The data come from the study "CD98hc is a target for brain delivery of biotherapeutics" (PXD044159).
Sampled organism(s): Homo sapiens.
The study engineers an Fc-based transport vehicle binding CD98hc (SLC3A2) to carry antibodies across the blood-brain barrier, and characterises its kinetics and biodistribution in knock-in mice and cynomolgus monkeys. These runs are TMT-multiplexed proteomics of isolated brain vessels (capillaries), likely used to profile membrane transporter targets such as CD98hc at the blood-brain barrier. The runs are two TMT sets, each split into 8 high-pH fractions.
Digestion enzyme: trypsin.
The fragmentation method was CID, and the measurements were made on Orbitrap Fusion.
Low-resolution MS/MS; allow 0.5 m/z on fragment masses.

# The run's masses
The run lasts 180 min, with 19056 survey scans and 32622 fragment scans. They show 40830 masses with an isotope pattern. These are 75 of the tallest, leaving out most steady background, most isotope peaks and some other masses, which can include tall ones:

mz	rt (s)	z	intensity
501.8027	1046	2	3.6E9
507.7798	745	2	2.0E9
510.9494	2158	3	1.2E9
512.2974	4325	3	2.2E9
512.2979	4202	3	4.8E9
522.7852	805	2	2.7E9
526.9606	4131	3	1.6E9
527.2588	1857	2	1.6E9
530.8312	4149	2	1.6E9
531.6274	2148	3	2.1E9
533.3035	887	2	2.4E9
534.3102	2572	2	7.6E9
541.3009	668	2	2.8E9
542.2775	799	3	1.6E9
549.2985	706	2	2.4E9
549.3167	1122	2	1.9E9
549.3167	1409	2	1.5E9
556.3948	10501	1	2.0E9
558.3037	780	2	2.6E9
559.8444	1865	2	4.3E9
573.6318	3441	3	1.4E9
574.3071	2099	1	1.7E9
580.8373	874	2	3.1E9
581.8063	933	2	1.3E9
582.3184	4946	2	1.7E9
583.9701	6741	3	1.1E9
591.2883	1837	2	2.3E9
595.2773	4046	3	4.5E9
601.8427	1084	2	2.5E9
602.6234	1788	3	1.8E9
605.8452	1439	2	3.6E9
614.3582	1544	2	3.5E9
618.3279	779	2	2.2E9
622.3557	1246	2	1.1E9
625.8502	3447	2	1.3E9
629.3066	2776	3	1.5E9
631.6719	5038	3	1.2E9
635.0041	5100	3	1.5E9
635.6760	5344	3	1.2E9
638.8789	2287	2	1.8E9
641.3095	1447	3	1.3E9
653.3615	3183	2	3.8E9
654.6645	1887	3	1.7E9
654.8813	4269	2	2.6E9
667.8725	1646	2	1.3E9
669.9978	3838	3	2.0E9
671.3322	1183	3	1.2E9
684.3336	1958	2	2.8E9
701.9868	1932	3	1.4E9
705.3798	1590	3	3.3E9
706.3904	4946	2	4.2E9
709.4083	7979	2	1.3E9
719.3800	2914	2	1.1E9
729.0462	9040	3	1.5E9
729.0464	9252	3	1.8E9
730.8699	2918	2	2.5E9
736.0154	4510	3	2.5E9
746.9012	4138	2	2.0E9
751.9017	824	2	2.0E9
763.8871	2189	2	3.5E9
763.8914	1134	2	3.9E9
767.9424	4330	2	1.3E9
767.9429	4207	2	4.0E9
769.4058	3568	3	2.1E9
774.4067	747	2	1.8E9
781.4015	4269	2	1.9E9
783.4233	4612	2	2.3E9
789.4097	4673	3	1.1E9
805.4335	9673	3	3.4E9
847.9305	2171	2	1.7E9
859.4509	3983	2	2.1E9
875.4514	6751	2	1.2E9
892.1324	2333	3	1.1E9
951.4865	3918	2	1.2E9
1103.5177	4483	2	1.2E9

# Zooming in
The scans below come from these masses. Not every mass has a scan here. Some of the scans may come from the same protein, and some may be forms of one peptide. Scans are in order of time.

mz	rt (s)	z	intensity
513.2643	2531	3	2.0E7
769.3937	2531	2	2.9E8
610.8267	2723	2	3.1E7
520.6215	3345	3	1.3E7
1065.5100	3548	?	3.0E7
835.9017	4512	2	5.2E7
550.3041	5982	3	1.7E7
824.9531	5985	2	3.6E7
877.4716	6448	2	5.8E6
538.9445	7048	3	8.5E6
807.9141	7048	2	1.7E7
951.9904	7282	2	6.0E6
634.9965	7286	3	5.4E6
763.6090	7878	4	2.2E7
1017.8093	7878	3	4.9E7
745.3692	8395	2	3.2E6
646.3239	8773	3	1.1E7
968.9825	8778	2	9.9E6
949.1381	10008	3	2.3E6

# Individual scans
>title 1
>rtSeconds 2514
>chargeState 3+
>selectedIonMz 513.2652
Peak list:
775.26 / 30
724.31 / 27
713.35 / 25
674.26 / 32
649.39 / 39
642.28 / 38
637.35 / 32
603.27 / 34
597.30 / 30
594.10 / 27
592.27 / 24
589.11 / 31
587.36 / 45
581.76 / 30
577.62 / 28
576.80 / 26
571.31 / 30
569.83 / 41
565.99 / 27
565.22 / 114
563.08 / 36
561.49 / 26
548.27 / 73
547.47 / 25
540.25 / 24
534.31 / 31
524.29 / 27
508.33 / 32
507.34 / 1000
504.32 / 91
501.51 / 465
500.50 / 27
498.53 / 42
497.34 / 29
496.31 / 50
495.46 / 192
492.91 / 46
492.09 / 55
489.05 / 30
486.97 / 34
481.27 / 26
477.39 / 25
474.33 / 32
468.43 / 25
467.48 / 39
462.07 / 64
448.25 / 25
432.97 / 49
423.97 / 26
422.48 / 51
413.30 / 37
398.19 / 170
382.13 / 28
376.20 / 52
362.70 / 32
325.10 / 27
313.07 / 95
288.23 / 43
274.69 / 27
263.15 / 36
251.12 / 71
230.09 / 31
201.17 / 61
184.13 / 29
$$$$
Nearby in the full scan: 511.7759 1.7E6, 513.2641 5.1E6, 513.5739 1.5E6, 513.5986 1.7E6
Assignments: 376.20: y1, 548.27: y3, 649.39: y4, 504.32: b5, 674.26: b7, 775.26: b8, 495.46: b10++, 507.34: precursor-H2O+++
Peptide call: QGFGNVATNTDGK(tmt) [99%]
Source protein: Fibrinogen beta chain (FGB, P02675)

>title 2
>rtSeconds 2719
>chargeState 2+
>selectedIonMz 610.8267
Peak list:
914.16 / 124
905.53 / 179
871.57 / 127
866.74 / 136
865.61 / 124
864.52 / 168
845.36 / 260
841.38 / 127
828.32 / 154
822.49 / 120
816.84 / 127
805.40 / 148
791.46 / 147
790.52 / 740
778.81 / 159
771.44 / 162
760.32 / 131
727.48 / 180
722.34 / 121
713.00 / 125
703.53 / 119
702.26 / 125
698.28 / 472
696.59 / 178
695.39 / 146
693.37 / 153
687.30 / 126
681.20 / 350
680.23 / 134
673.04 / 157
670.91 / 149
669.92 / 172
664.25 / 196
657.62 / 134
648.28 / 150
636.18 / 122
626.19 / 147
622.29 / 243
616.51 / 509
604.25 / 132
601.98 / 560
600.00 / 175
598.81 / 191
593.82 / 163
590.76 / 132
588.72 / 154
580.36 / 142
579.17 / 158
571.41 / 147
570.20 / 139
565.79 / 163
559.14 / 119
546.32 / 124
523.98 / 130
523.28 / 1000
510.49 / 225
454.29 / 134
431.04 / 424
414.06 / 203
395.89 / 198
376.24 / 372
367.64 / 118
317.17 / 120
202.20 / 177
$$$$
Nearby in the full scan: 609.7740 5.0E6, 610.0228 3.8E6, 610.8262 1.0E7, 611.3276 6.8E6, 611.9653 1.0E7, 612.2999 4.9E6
Assignments: 376.24: y1, 523.28: y2, 622.29: y3, 693.37: y4, 790.52: y5, 395.89: y5++, 905.53: y6, 510.49: y7++, 431.04: b4, 698.28: b7, 845.36: b8, 414.06: b4-NH3, 680.23: b7-H2O, 828.32: b8-NH3, 601.98: precursor-H2O++, 791.46: y5 isotope
Peptide call: NSNDPAVFK(tmt) [99%]
Source protein: Platelet endothelial cell adhesion molecule (PECAM1, P16284)

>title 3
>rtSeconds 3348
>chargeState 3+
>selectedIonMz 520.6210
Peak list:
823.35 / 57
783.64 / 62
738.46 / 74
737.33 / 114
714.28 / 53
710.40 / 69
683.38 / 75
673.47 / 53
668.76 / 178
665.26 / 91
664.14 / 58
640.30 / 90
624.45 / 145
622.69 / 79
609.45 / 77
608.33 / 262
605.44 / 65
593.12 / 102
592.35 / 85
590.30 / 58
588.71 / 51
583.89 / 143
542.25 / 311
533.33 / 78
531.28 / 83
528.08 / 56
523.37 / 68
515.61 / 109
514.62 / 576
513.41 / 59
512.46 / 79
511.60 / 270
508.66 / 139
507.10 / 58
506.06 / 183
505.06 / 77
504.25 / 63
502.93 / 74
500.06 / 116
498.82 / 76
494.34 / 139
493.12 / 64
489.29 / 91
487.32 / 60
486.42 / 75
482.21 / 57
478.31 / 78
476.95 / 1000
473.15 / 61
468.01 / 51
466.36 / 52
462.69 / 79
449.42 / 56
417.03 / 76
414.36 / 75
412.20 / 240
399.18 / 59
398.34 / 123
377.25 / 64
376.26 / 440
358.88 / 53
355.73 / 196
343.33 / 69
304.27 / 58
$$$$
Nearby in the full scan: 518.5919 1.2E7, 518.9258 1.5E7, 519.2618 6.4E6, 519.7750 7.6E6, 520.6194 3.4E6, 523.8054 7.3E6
Assignments: 376.26: y1, 608.33: y3, 737.33: y4, 466.36: b2, 710.40: b4, 355.73: b4++, 823.35: b5, 412.20: b5++, 476.95: b6++, 542.25: b7++, 593.12: b8++, 583.89: b8-H2O++, 514.62: precursor-H2O+++, 377.25: y1 isotope, 609.45: y3 isotope
Peptide call: (tmt)-VHEDIEMTK(tmt) [98%]
Source protein: Excitatory amino acid transporter 2 (SLC1A2, P43004)

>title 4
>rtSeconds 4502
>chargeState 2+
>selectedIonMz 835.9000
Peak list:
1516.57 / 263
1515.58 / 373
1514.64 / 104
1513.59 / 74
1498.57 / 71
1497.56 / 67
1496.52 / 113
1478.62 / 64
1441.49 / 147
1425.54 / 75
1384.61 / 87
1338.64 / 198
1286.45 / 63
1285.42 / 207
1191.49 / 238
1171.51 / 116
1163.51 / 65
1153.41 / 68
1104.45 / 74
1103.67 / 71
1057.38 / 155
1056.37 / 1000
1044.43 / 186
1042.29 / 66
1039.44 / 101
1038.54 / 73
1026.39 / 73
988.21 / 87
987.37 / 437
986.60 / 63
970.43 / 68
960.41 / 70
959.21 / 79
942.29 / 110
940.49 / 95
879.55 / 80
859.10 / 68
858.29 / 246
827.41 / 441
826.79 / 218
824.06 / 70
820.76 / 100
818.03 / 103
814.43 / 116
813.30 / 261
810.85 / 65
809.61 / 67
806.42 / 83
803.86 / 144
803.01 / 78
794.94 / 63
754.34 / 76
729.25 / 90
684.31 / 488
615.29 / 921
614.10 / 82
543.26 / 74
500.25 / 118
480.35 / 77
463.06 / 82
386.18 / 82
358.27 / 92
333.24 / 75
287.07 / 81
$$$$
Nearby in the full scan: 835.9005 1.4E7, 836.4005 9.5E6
Assignments: 333.24: y3, 480.35: y4, 684.31: y6, 813.30: y7, 942.29: y8, 1056.37: y9, 1171.51: y10, 1285.42: y11, 1384.61: y12, 287.07: b1, 386.18: b2, 500.25: b3, 615.29: b4, 729.25: b5, 858.29: b6, 987.37: b7, 1044.43: b8, 1191.49: b9, 1338.64: b10, 1425.54: b11, 1496.52: b12, 1038.54: y9-H2O, 1039.44: y9-NH3, 1153.41: y10-H2O, 970.43: b7-NH3, 1026.39: b8-H2O, 1478.62: b12-H2O, 358.27: a2, 1163.51: a9, 826.79: precursor-H2O++, 814.43: y7 isotope, 859.10: b6 isotope, 988.21: b7 isotope, 1057.38: y9 isotope, 1286.45: y11 isotope, 1497.56: b12 isotope
Peptide call: (tmt)-GVNDNEEGFFSAR [99%]
Source protein: Fibrinogen beta chain (FGB, P02675)

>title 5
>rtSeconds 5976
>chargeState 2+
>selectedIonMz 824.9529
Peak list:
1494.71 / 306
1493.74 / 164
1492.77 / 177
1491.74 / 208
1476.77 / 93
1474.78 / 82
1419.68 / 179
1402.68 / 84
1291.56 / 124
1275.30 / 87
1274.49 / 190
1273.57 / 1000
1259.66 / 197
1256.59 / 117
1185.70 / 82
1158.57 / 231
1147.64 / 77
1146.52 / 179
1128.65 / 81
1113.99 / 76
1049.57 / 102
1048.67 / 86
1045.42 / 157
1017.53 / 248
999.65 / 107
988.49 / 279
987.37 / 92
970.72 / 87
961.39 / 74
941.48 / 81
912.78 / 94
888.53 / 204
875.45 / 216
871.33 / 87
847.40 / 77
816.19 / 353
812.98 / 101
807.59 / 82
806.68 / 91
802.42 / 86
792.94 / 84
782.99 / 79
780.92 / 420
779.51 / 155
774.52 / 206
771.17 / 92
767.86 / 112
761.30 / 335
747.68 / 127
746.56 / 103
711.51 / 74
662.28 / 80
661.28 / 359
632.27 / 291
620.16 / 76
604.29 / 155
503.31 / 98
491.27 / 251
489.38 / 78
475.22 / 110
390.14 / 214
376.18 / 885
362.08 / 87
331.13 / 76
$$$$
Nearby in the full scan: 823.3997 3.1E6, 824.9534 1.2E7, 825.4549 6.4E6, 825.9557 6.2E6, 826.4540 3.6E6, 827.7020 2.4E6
Assignments: 376.18: y1, 491.27: y2, 661.28: y4, 774.52: y5, 888.53: y6, 1017.53: y7, 1146.52: y8, 1259.66: y9, 390.14: b1, 503.31: b2, 632.27: b3, 761.30: b4, 875.45: b5, 988.49: b6, 1045.42: b7, 1158.57: b8, 1273.57: b9, 1256.59: b9-NH3, 362.08: a1, 475.22: a2, 847.40: a5, 604.29: y3 or a3, 816.19: precursor-H2O++, 662.28: y4 isotope, 1147.64: y8 isotope, 1274.49: b9 isotope
Peptide call: (tmt)-C(cam)LEENLGIDK(tmt) [99%]
Source protein: Excitatory amino acid transporter 2 (SLC1A2, P43004)

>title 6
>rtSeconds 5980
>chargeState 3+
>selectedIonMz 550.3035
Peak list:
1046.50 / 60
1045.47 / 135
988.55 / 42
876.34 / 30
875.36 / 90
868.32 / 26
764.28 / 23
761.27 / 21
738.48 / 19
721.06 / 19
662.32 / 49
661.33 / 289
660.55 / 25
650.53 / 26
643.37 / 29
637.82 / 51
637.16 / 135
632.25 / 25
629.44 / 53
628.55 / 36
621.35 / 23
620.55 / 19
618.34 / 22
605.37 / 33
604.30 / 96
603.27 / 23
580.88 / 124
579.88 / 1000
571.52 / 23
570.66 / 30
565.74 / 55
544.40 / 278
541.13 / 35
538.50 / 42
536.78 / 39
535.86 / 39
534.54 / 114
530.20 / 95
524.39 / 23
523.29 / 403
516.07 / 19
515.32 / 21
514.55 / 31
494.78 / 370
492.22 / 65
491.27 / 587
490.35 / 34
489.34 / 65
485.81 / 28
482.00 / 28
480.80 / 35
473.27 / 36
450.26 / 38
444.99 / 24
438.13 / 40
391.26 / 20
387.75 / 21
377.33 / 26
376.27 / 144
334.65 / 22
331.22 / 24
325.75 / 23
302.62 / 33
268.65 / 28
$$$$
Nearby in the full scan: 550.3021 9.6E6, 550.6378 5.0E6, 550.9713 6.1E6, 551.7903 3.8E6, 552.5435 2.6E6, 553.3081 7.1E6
The same neutral mass as scan 5, in a different charge state and at about the same time. Shared peaks include that scan's b3, b4, b5, b6, b7, y1, y2 and y4.
Assignments: 376.27: y1, 491.27: y2, 604.30: y3, 661.33: y4, 387.75: y5++, 632.25: b3, 761.27: b4, 875.36: b5, 438.13: b5++, 988.55: b6, 494.78: b6++, 1045.47: b7, 523.29: b7++, 579.88: b8++, 637.16: b9++, 473.27: y2-H2O, 643.37: y4-H2O, 544.40: precursor-H2O+++, 377.33: y1 isotope, 492.22: y2 isotope, 605.37: y3 isotope, 662.32: y4 isotope, 876.34: b5 isotope, 1046.50: b7 isotope
Peptide call: (tmt)-C(cam)LEENLGIDK(tmt) [99%]
Source protein: Excitatory amino acid transporter 2 (SLC1A2, P43004)

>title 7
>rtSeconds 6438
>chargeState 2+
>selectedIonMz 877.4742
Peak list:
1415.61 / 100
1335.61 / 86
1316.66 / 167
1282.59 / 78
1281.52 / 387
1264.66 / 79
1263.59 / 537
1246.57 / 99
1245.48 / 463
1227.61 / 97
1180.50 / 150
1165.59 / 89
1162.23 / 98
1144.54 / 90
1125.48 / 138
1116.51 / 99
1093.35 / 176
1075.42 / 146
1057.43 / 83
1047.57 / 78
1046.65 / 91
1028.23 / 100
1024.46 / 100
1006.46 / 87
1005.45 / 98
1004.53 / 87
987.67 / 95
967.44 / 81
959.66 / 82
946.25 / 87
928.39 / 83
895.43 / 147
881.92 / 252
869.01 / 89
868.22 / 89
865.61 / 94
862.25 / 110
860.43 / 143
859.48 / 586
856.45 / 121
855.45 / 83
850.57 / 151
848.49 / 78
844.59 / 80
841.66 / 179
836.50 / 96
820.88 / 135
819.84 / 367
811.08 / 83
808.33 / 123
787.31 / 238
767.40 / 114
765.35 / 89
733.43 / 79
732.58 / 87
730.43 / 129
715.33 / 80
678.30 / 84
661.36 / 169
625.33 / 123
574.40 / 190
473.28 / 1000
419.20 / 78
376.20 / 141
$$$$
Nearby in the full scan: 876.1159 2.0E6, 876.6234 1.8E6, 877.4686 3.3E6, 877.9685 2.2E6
Assignments: 376.20: y1, 473.28: y2, 574.40: y3, 661.36: y4, 808.33: y5, 895.43: y6, 1024.46: y7, 1125.48: y8, 730.43: b7, 859.48: b8, 1093.35: b10, 1180.50: b11, 1281.52: b12, 928.39: b9-H2O, 1075.42: b10-H2O, 1263.59: b12-H2O, 860.43: b8 isotope, 1264.66: b12-H2O isotope, 1282.59: b12 isotope
Peptide call: SELVTVTESFSTPK(tmt) [99%]
Source protein: Platelet endothelial cell adhesion molecule (PECAM1, P16284)

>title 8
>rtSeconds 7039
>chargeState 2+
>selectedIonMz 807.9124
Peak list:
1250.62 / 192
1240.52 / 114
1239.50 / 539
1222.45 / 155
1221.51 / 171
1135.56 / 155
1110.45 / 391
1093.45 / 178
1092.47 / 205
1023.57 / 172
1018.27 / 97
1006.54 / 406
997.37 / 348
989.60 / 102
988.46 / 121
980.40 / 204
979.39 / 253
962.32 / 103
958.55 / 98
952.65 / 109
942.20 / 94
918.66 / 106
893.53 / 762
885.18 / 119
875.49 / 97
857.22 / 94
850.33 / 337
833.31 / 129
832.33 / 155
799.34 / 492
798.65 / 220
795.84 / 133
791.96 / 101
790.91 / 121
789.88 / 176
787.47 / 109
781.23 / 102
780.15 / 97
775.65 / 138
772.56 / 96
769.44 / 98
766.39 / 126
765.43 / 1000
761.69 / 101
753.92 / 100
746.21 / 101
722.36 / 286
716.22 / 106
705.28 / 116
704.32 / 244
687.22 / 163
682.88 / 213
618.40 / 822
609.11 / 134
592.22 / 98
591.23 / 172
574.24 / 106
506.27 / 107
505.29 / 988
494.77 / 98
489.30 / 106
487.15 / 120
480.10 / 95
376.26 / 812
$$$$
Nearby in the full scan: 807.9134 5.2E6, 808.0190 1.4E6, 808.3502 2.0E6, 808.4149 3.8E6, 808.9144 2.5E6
Assignments: 376.26: y1, 505.29: y2, 618.40: y3, 765.43: y4, 893.53: y5, 1006.54: y6, 1135.56: y7, 1250.62: y8, 682.88: y9++, 480.10: b4, 609.11: b5, 722.36: b6, 850.33: b7, 997.37: b8, 1110.45: b9, 1239.50: b10, 875.49: y5-H2O, 591.23: b5-H2O, 704.32: b6-H2O, 832.33: b7-H2O, 979.39: b8-H2O, 1092.47: b9-H2O, 1221.51: b10-H2O, 799.34: precursor-H2O++, 506.27: y2 isotope, 766.39: y4 isotope, 1240.52: b10 isotope
Peptide call: SYNDELQFLEK(tmt) [99%]
Source protein: RNA-splicing ligase RtcB homolog (RTCB, Q9Y3I0)

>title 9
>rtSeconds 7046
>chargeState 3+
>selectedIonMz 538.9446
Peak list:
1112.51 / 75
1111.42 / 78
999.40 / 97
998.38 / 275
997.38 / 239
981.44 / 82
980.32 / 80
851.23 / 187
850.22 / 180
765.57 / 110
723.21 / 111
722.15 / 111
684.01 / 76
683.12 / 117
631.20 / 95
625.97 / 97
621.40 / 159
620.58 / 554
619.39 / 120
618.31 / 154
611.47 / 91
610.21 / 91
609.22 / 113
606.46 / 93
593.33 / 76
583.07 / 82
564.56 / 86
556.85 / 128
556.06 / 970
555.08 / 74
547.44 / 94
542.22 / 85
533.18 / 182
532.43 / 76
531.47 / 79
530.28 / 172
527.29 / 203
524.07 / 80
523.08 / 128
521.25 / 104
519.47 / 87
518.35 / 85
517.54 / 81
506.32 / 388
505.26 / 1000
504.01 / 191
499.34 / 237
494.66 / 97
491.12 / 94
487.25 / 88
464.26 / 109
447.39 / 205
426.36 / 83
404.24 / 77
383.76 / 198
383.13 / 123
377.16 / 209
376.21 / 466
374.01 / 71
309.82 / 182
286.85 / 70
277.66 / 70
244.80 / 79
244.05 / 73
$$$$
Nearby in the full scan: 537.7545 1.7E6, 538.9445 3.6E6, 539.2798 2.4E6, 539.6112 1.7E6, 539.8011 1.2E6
Same neutral mass as scan 8, at another charge and at about the same time. Recurring here: scan 8's b6, b7, b8, y1, y2, y3, y4 and y9++.
Assignments: 376.21: y1, 505.26: y2, 618.31: y3, 309.82: y3++, 765.57: y4, 447.39: y5++, 504.01: y6++, 625.97: y8++, 683.12: y9++, 609.22: b5, 722.15: b6, 850.22: b7, 997.38: b8, 499.34: b8++, 556.06: b9++, 620.58: b10++, 487.25: y2-H2O, 980.32: b8-NH3, 533.18: precursor-H2O+++, 506.32: y2 isotope
Peptide call: SYNDELQFLEK(tmt) [99%]
Source protein: RNA-splicing ligase RtcB homolog (RTCB, Q9Y3I0)

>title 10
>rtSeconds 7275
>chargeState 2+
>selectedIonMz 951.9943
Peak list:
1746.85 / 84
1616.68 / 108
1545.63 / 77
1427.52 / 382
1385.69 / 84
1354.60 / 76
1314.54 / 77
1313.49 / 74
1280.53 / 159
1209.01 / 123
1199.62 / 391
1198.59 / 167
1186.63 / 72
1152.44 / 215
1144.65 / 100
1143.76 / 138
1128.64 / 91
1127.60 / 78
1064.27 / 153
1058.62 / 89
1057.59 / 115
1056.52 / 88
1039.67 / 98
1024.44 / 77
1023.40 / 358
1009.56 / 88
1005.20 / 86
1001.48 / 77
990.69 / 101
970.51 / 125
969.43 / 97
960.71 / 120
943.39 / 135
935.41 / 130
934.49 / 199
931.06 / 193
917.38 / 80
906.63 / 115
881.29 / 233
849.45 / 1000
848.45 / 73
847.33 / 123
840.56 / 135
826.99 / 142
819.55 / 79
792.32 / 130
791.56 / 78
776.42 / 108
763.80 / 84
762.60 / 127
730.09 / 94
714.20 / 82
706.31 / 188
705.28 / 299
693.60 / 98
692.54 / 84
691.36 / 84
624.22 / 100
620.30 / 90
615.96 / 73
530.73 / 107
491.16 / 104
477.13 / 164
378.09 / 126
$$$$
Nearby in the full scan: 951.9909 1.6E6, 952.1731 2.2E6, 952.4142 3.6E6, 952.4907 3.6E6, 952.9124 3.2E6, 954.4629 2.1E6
Assignments: 969.43: y9, 1056.52: y10, 1127.60: y11, 1198.59: y12, 1313.49: y13, 705.28: b4, 776.42: b5, 847.33: b6, 934.49: b7, 491.16: a2, 819.55: a6, 848.45: b6 isotope, 935.41: b7 isotope, 1314.54: y13 isotope
Peptide call: (tmt)-EC(cam)ADAASPALSLAELR [90%]
Source protein: Colorectal mutant cancer protein (MCC, P23508)

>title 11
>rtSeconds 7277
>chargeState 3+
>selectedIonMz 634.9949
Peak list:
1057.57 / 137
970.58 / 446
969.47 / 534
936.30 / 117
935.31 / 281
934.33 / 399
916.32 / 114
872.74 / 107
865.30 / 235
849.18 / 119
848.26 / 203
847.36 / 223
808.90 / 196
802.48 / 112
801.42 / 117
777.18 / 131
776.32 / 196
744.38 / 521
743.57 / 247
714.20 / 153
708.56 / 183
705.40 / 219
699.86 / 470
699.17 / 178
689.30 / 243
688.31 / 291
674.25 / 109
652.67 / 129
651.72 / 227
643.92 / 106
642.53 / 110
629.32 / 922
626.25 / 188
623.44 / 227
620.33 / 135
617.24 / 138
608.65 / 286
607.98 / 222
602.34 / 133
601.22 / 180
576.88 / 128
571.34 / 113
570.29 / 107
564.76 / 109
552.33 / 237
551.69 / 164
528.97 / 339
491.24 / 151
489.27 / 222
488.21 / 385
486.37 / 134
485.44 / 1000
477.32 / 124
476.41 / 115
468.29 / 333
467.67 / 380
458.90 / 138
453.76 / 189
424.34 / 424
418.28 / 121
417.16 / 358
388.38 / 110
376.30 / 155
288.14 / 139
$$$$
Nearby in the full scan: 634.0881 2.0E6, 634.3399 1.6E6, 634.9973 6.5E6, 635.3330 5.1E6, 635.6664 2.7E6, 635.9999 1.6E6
The same neutral mass as scan 10, in a different charge state and at about the same time. The peaks in common include scan 10's b5, b6, b7 and y9.
Assignments: 288.14: y2, 417.16: y3, 488.21: y4, 601.22: y5, 688.31: y6, 801.42: y7, 969.47: y9, 485.44: y9++, 528.97: y10++, 564.76: y11++, 776.32: b5, 847.36: b6, 934.33: b7, 467.67: b7++, 551.69: b9++, 651.72: b11++, 708.56: b12++, 916.32: b7-H2O, 491.24: a2, 629.32: precursor-H2O+++, 418.28: y3 isotope, 935.31: b7 isotope
Peptide call: (tmt)-EC(cam)ADAASPALSLAELR [99%]
Source protein: Colorectal mutant cancer protein (MCC, P23508)

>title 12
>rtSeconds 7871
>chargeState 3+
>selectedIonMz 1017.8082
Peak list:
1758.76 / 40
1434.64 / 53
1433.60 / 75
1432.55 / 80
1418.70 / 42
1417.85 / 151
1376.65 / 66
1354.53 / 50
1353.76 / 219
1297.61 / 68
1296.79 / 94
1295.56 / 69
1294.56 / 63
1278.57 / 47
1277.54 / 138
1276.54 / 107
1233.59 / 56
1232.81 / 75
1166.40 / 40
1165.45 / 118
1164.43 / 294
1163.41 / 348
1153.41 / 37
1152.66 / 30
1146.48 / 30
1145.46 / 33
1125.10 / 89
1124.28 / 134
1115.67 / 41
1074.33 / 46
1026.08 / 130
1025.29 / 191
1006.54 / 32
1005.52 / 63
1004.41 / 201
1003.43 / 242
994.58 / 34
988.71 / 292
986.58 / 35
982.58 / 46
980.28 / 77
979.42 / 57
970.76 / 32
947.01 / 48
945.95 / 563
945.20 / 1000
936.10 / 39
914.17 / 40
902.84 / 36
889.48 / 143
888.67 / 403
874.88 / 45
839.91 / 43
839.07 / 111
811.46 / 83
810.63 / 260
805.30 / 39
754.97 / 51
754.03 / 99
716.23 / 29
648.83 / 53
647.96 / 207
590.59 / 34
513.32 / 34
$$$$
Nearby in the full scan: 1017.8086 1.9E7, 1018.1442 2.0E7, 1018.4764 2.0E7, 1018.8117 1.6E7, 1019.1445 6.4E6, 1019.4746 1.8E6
Assignments: 805.30: y7, 1003.43: y9, 1163.41: y10, 1276.54: y11, 1432.55: y13, 513.32: b3, 1294.56: b11, 647.96: b11++, 754.03: b13++, 810.63: b14++, 839.07: b15++, 888.67: b16++, 945.20: b17++, 1025.29: b18++, 1124.28: b20++, 1152.66: b21++, 1232.81: b22++, 1296.79: b23++, 1145.46: y10-H2O, 1277.54: b11-NH3, 936.10: b17-H2O++, 1164.43: y10 isotope, 1278.57: b11-NH3 isotope, 1433.60: y13 isotope
Peptide call: (tmt)-APDAGGC(cam)LHADPDLGVLC(cam)PTGC(cam)QLQEA [99%]
Source protein: Fibrinogen beta chain (FGB, P02675)

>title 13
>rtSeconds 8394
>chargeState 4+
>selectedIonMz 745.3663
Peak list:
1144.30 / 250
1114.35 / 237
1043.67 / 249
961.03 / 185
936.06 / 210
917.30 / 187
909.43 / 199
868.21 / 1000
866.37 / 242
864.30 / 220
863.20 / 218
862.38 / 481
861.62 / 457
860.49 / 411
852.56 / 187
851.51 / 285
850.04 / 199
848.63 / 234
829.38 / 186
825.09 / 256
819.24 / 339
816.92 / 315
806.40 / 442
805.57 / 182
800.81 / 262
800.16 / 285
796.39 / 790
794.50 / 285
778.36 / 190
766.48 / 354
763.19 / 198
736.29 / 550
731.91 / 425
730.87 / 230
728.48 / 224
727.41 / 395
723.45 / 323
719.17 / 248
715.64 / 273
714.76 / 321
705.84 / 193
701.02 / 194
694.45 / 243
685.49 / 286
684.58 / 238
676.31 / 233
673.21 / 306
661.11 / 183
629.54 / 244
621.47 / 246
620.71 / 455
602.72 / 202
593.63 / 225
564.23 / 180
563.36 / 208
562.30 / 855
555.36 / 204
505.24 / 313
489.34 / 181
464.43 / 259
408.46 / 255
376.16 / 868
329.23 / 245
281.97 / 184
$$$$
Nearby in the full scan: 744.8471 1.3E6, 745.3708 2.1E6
Assignments: 376.16: y1, 505.24: y2, 562.30: y3, 778.36: y5, 766.48: y11++, 816.92: y12++, 860.49: y13++, 329.23: b1, 555.36: b3, 673.21: b11++, 805.57: b13++, 862.38: b14++, 1043.67: b17++, 1144.30: b19++, 714.76: b12-H2O++, 796.39: b13-H2O++, 563.36: y3 isotope
Peptide call: (tmt)-VPESTGEESLSTYIFESNSEGEK(tmt) at M+1 [55%]; (tmt)-VPESTGEESLSTYIFESN(deam)SEGEK(tmt) [45%]
The 1 Da shift has two readings: isotope or deamidation.
Source protein: DCC-interacting protein 13-beta (APPL2, Q8NEU8)

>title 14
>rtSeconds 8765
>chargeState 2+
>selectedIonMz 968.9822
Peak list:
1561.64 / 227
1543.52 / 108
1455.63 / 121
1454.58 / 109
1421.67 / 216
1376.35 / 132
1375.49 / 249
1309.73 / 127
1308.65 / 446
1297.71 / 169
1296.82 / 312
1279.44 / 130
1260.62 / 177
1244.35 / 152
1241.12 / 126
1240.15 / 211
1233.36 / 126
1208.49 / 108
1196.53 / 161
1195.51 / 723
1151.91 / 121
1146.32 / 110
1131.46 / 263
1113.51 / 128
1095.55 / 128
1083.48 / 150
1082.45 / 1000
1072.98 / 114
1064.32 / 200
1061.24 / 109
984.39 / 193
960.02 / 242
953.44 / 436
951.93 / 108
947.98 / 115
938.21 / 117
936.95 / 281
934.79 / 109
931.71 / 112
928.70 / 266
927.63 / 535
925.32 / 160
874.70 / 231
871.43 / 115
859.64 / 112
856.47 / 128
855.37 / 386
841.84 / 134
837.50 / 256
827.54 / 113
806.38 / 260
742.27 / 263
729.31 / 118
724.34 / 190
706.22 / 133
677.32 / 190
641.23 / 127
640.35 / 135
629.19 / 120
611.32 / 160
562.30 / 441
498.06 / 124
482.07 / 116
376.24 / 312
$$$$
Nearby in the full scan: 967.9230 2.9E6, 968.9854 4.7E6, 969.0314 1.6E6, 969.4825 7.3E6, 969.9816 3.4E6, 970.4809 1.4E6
Assignments: 376.24: y1, 562.30: y2, 677.32: y3, 806.38: y4, 953.44: y5, 1082.45: y6, 1195.51: y7, 1308.65: y8, 1421.67: y9, 629.19: b6, 742.27: b7, 855.37: b8, 984.39: b9, 1131.46: b10, 1260.62: b11, 1375.49: b12, 1561.64: b13, 498.06: b5-H2O, 611.32: b6-H2O, 724.34: b7-H2O, 837.50: b8-H2O, 1113.51: b10-H2O, 960.02: precursor-H2O++, 856.47: b8 isotope, 1083.48: y6 isotope, 1196.53: y7 isotope, 1309.73: y8 isotope, 1376.35: b12 isotope
Peptide call: MGPTELLIEM(ox)EDWK(tmt) [99%]
Source protein: Fibrinogen beta chain (FGB, P02675)

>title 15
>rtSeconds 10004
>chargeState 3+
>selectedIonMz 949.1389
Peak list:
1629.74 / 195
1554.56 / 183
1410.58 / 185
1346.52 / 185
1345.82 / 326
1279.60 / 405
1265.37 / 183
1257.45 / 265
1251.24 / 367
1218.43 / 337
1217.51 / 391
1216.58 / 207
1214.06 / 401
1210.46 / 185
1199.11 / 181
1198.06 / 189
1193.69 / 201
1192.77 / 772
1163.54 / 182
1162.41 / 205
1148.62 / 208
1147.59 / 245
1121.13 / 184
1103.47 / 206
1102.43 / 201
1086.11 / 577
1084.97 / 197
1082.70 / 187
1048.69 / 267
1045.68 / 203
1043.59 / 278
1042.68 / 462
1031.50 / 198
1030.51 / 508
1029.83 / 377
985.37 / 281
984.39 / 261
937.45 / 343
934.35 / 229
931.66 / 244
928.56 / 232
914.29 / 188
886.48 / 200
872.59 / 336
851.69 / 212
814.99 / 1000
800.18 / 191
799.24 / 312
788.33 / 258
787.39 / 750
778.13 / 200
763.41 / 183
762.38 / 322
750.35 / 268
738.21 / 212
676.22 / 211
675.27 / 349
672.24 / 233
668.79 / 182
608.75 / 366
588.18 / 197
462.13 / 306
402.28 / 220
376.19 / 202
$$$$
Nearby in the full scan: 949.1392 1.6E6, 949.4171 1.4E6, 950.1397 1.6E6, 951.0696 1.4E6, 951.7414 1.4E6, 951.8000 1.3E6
Assignments: 462.13: y4, 1216.58: y11, 608.75: y11++, 814.99: y15++, 872.59: y16++, 937.45: y17++, 1029.83: y18++, 1251.24: y22++, 672.24: b4, 787.39: b5, 1102.43: b7, 1217.51: b8, 1629.74: b12, 1192.77: b19++, 1257.45: b20++, 788.33: b5 isotope, 1218.43: b8 isotope
Peptide call: (tmt)-DTILDWEDSLPDRDLALADEASR [90%]
Source protein: NAD-dependent protein deacylase sirtuin-6 (SIRT6, Q8N6T7)

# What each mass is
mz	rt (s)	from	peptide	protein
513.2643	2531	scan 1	QGFGNVATNTDGK(tmt)	FGB
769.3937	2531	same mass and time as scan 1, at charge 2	QGFGNVATNTDGK(tmt)	FGB
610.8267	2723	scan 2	NSNDPAVFK(tmt)	PECAM1
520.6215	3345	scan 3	(tmt)-VHEDIEMTK(tmt)	SLC1A2
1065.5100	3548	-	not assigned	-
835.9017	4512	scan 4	(tmt)-GVNDNEEGFFSAR	FGB
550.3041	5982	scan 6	(tmt)-C(cam)LEENLGIDK(tmt)	SLC1A2
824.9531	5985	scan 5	(tmt)-C(cam)LEENLGIDK(tmt)	SLC1A2
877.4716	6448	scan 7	SELVTVTESFSTPK(tmt)	PECAM1
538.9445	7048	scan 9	SYNDELQFLEK(tmt)	RTCB
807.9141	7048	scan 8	SYNDELQFLEK(tmt)	RTCB
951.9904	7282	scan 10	(tmt)-EC(cam)ADAASPALSLAELR	MCC
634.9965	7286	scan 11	(tmt)-EC(cam)ADAASPALSLAELR	MCC
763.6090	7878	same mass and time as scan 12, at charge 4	(tmt)-APDAGGC(cam)LHADPDLGVLC(cam)PTGC(cam)QLQEA	FGB
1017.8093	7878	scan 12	(tmt)-APDAGGC(cam)LHADPDLGVLC(cam)PTGC(cam)QLQEA	FGB
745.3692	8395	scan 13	(tmt)-VPESTGEESLSTYIFESNSEGEK(tmt) at M+1 (uncertain)	APPL2
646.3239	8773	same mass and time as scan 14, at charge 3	MGPTELLIEM(ox)EDWK(tmt)	FGB
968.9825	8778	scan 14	MGPTELLIEM(ox)EDWK(tmt)	FGB
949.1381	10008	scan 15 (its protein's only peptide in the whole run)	(tmt)-DTILDWEDSLPDRDLALADEASR	SIRT6 (rests on one peptide)

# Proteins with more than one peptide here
- Scans 1, 4, 12 and 14: 4 peptides of Fibrinogen beta chain (FGB, P02675). These scans cover residues 32-44, 89-115, 301-313 and 335-348 of its 491 residues.
- Scans 2 and 7: 2 peptides of Platelet endothelial cell adhesion molecule (PECAM1, P16284). These scans cover residues 224-237 and 457-465 of its 738 residues.
- Scans 3, 5 and 6: 2 peptides of Excitatory amino acid transporter 2 (SLC1A2, P43004). These scans cover residues 374-383 and 510-518 of its 574 residues.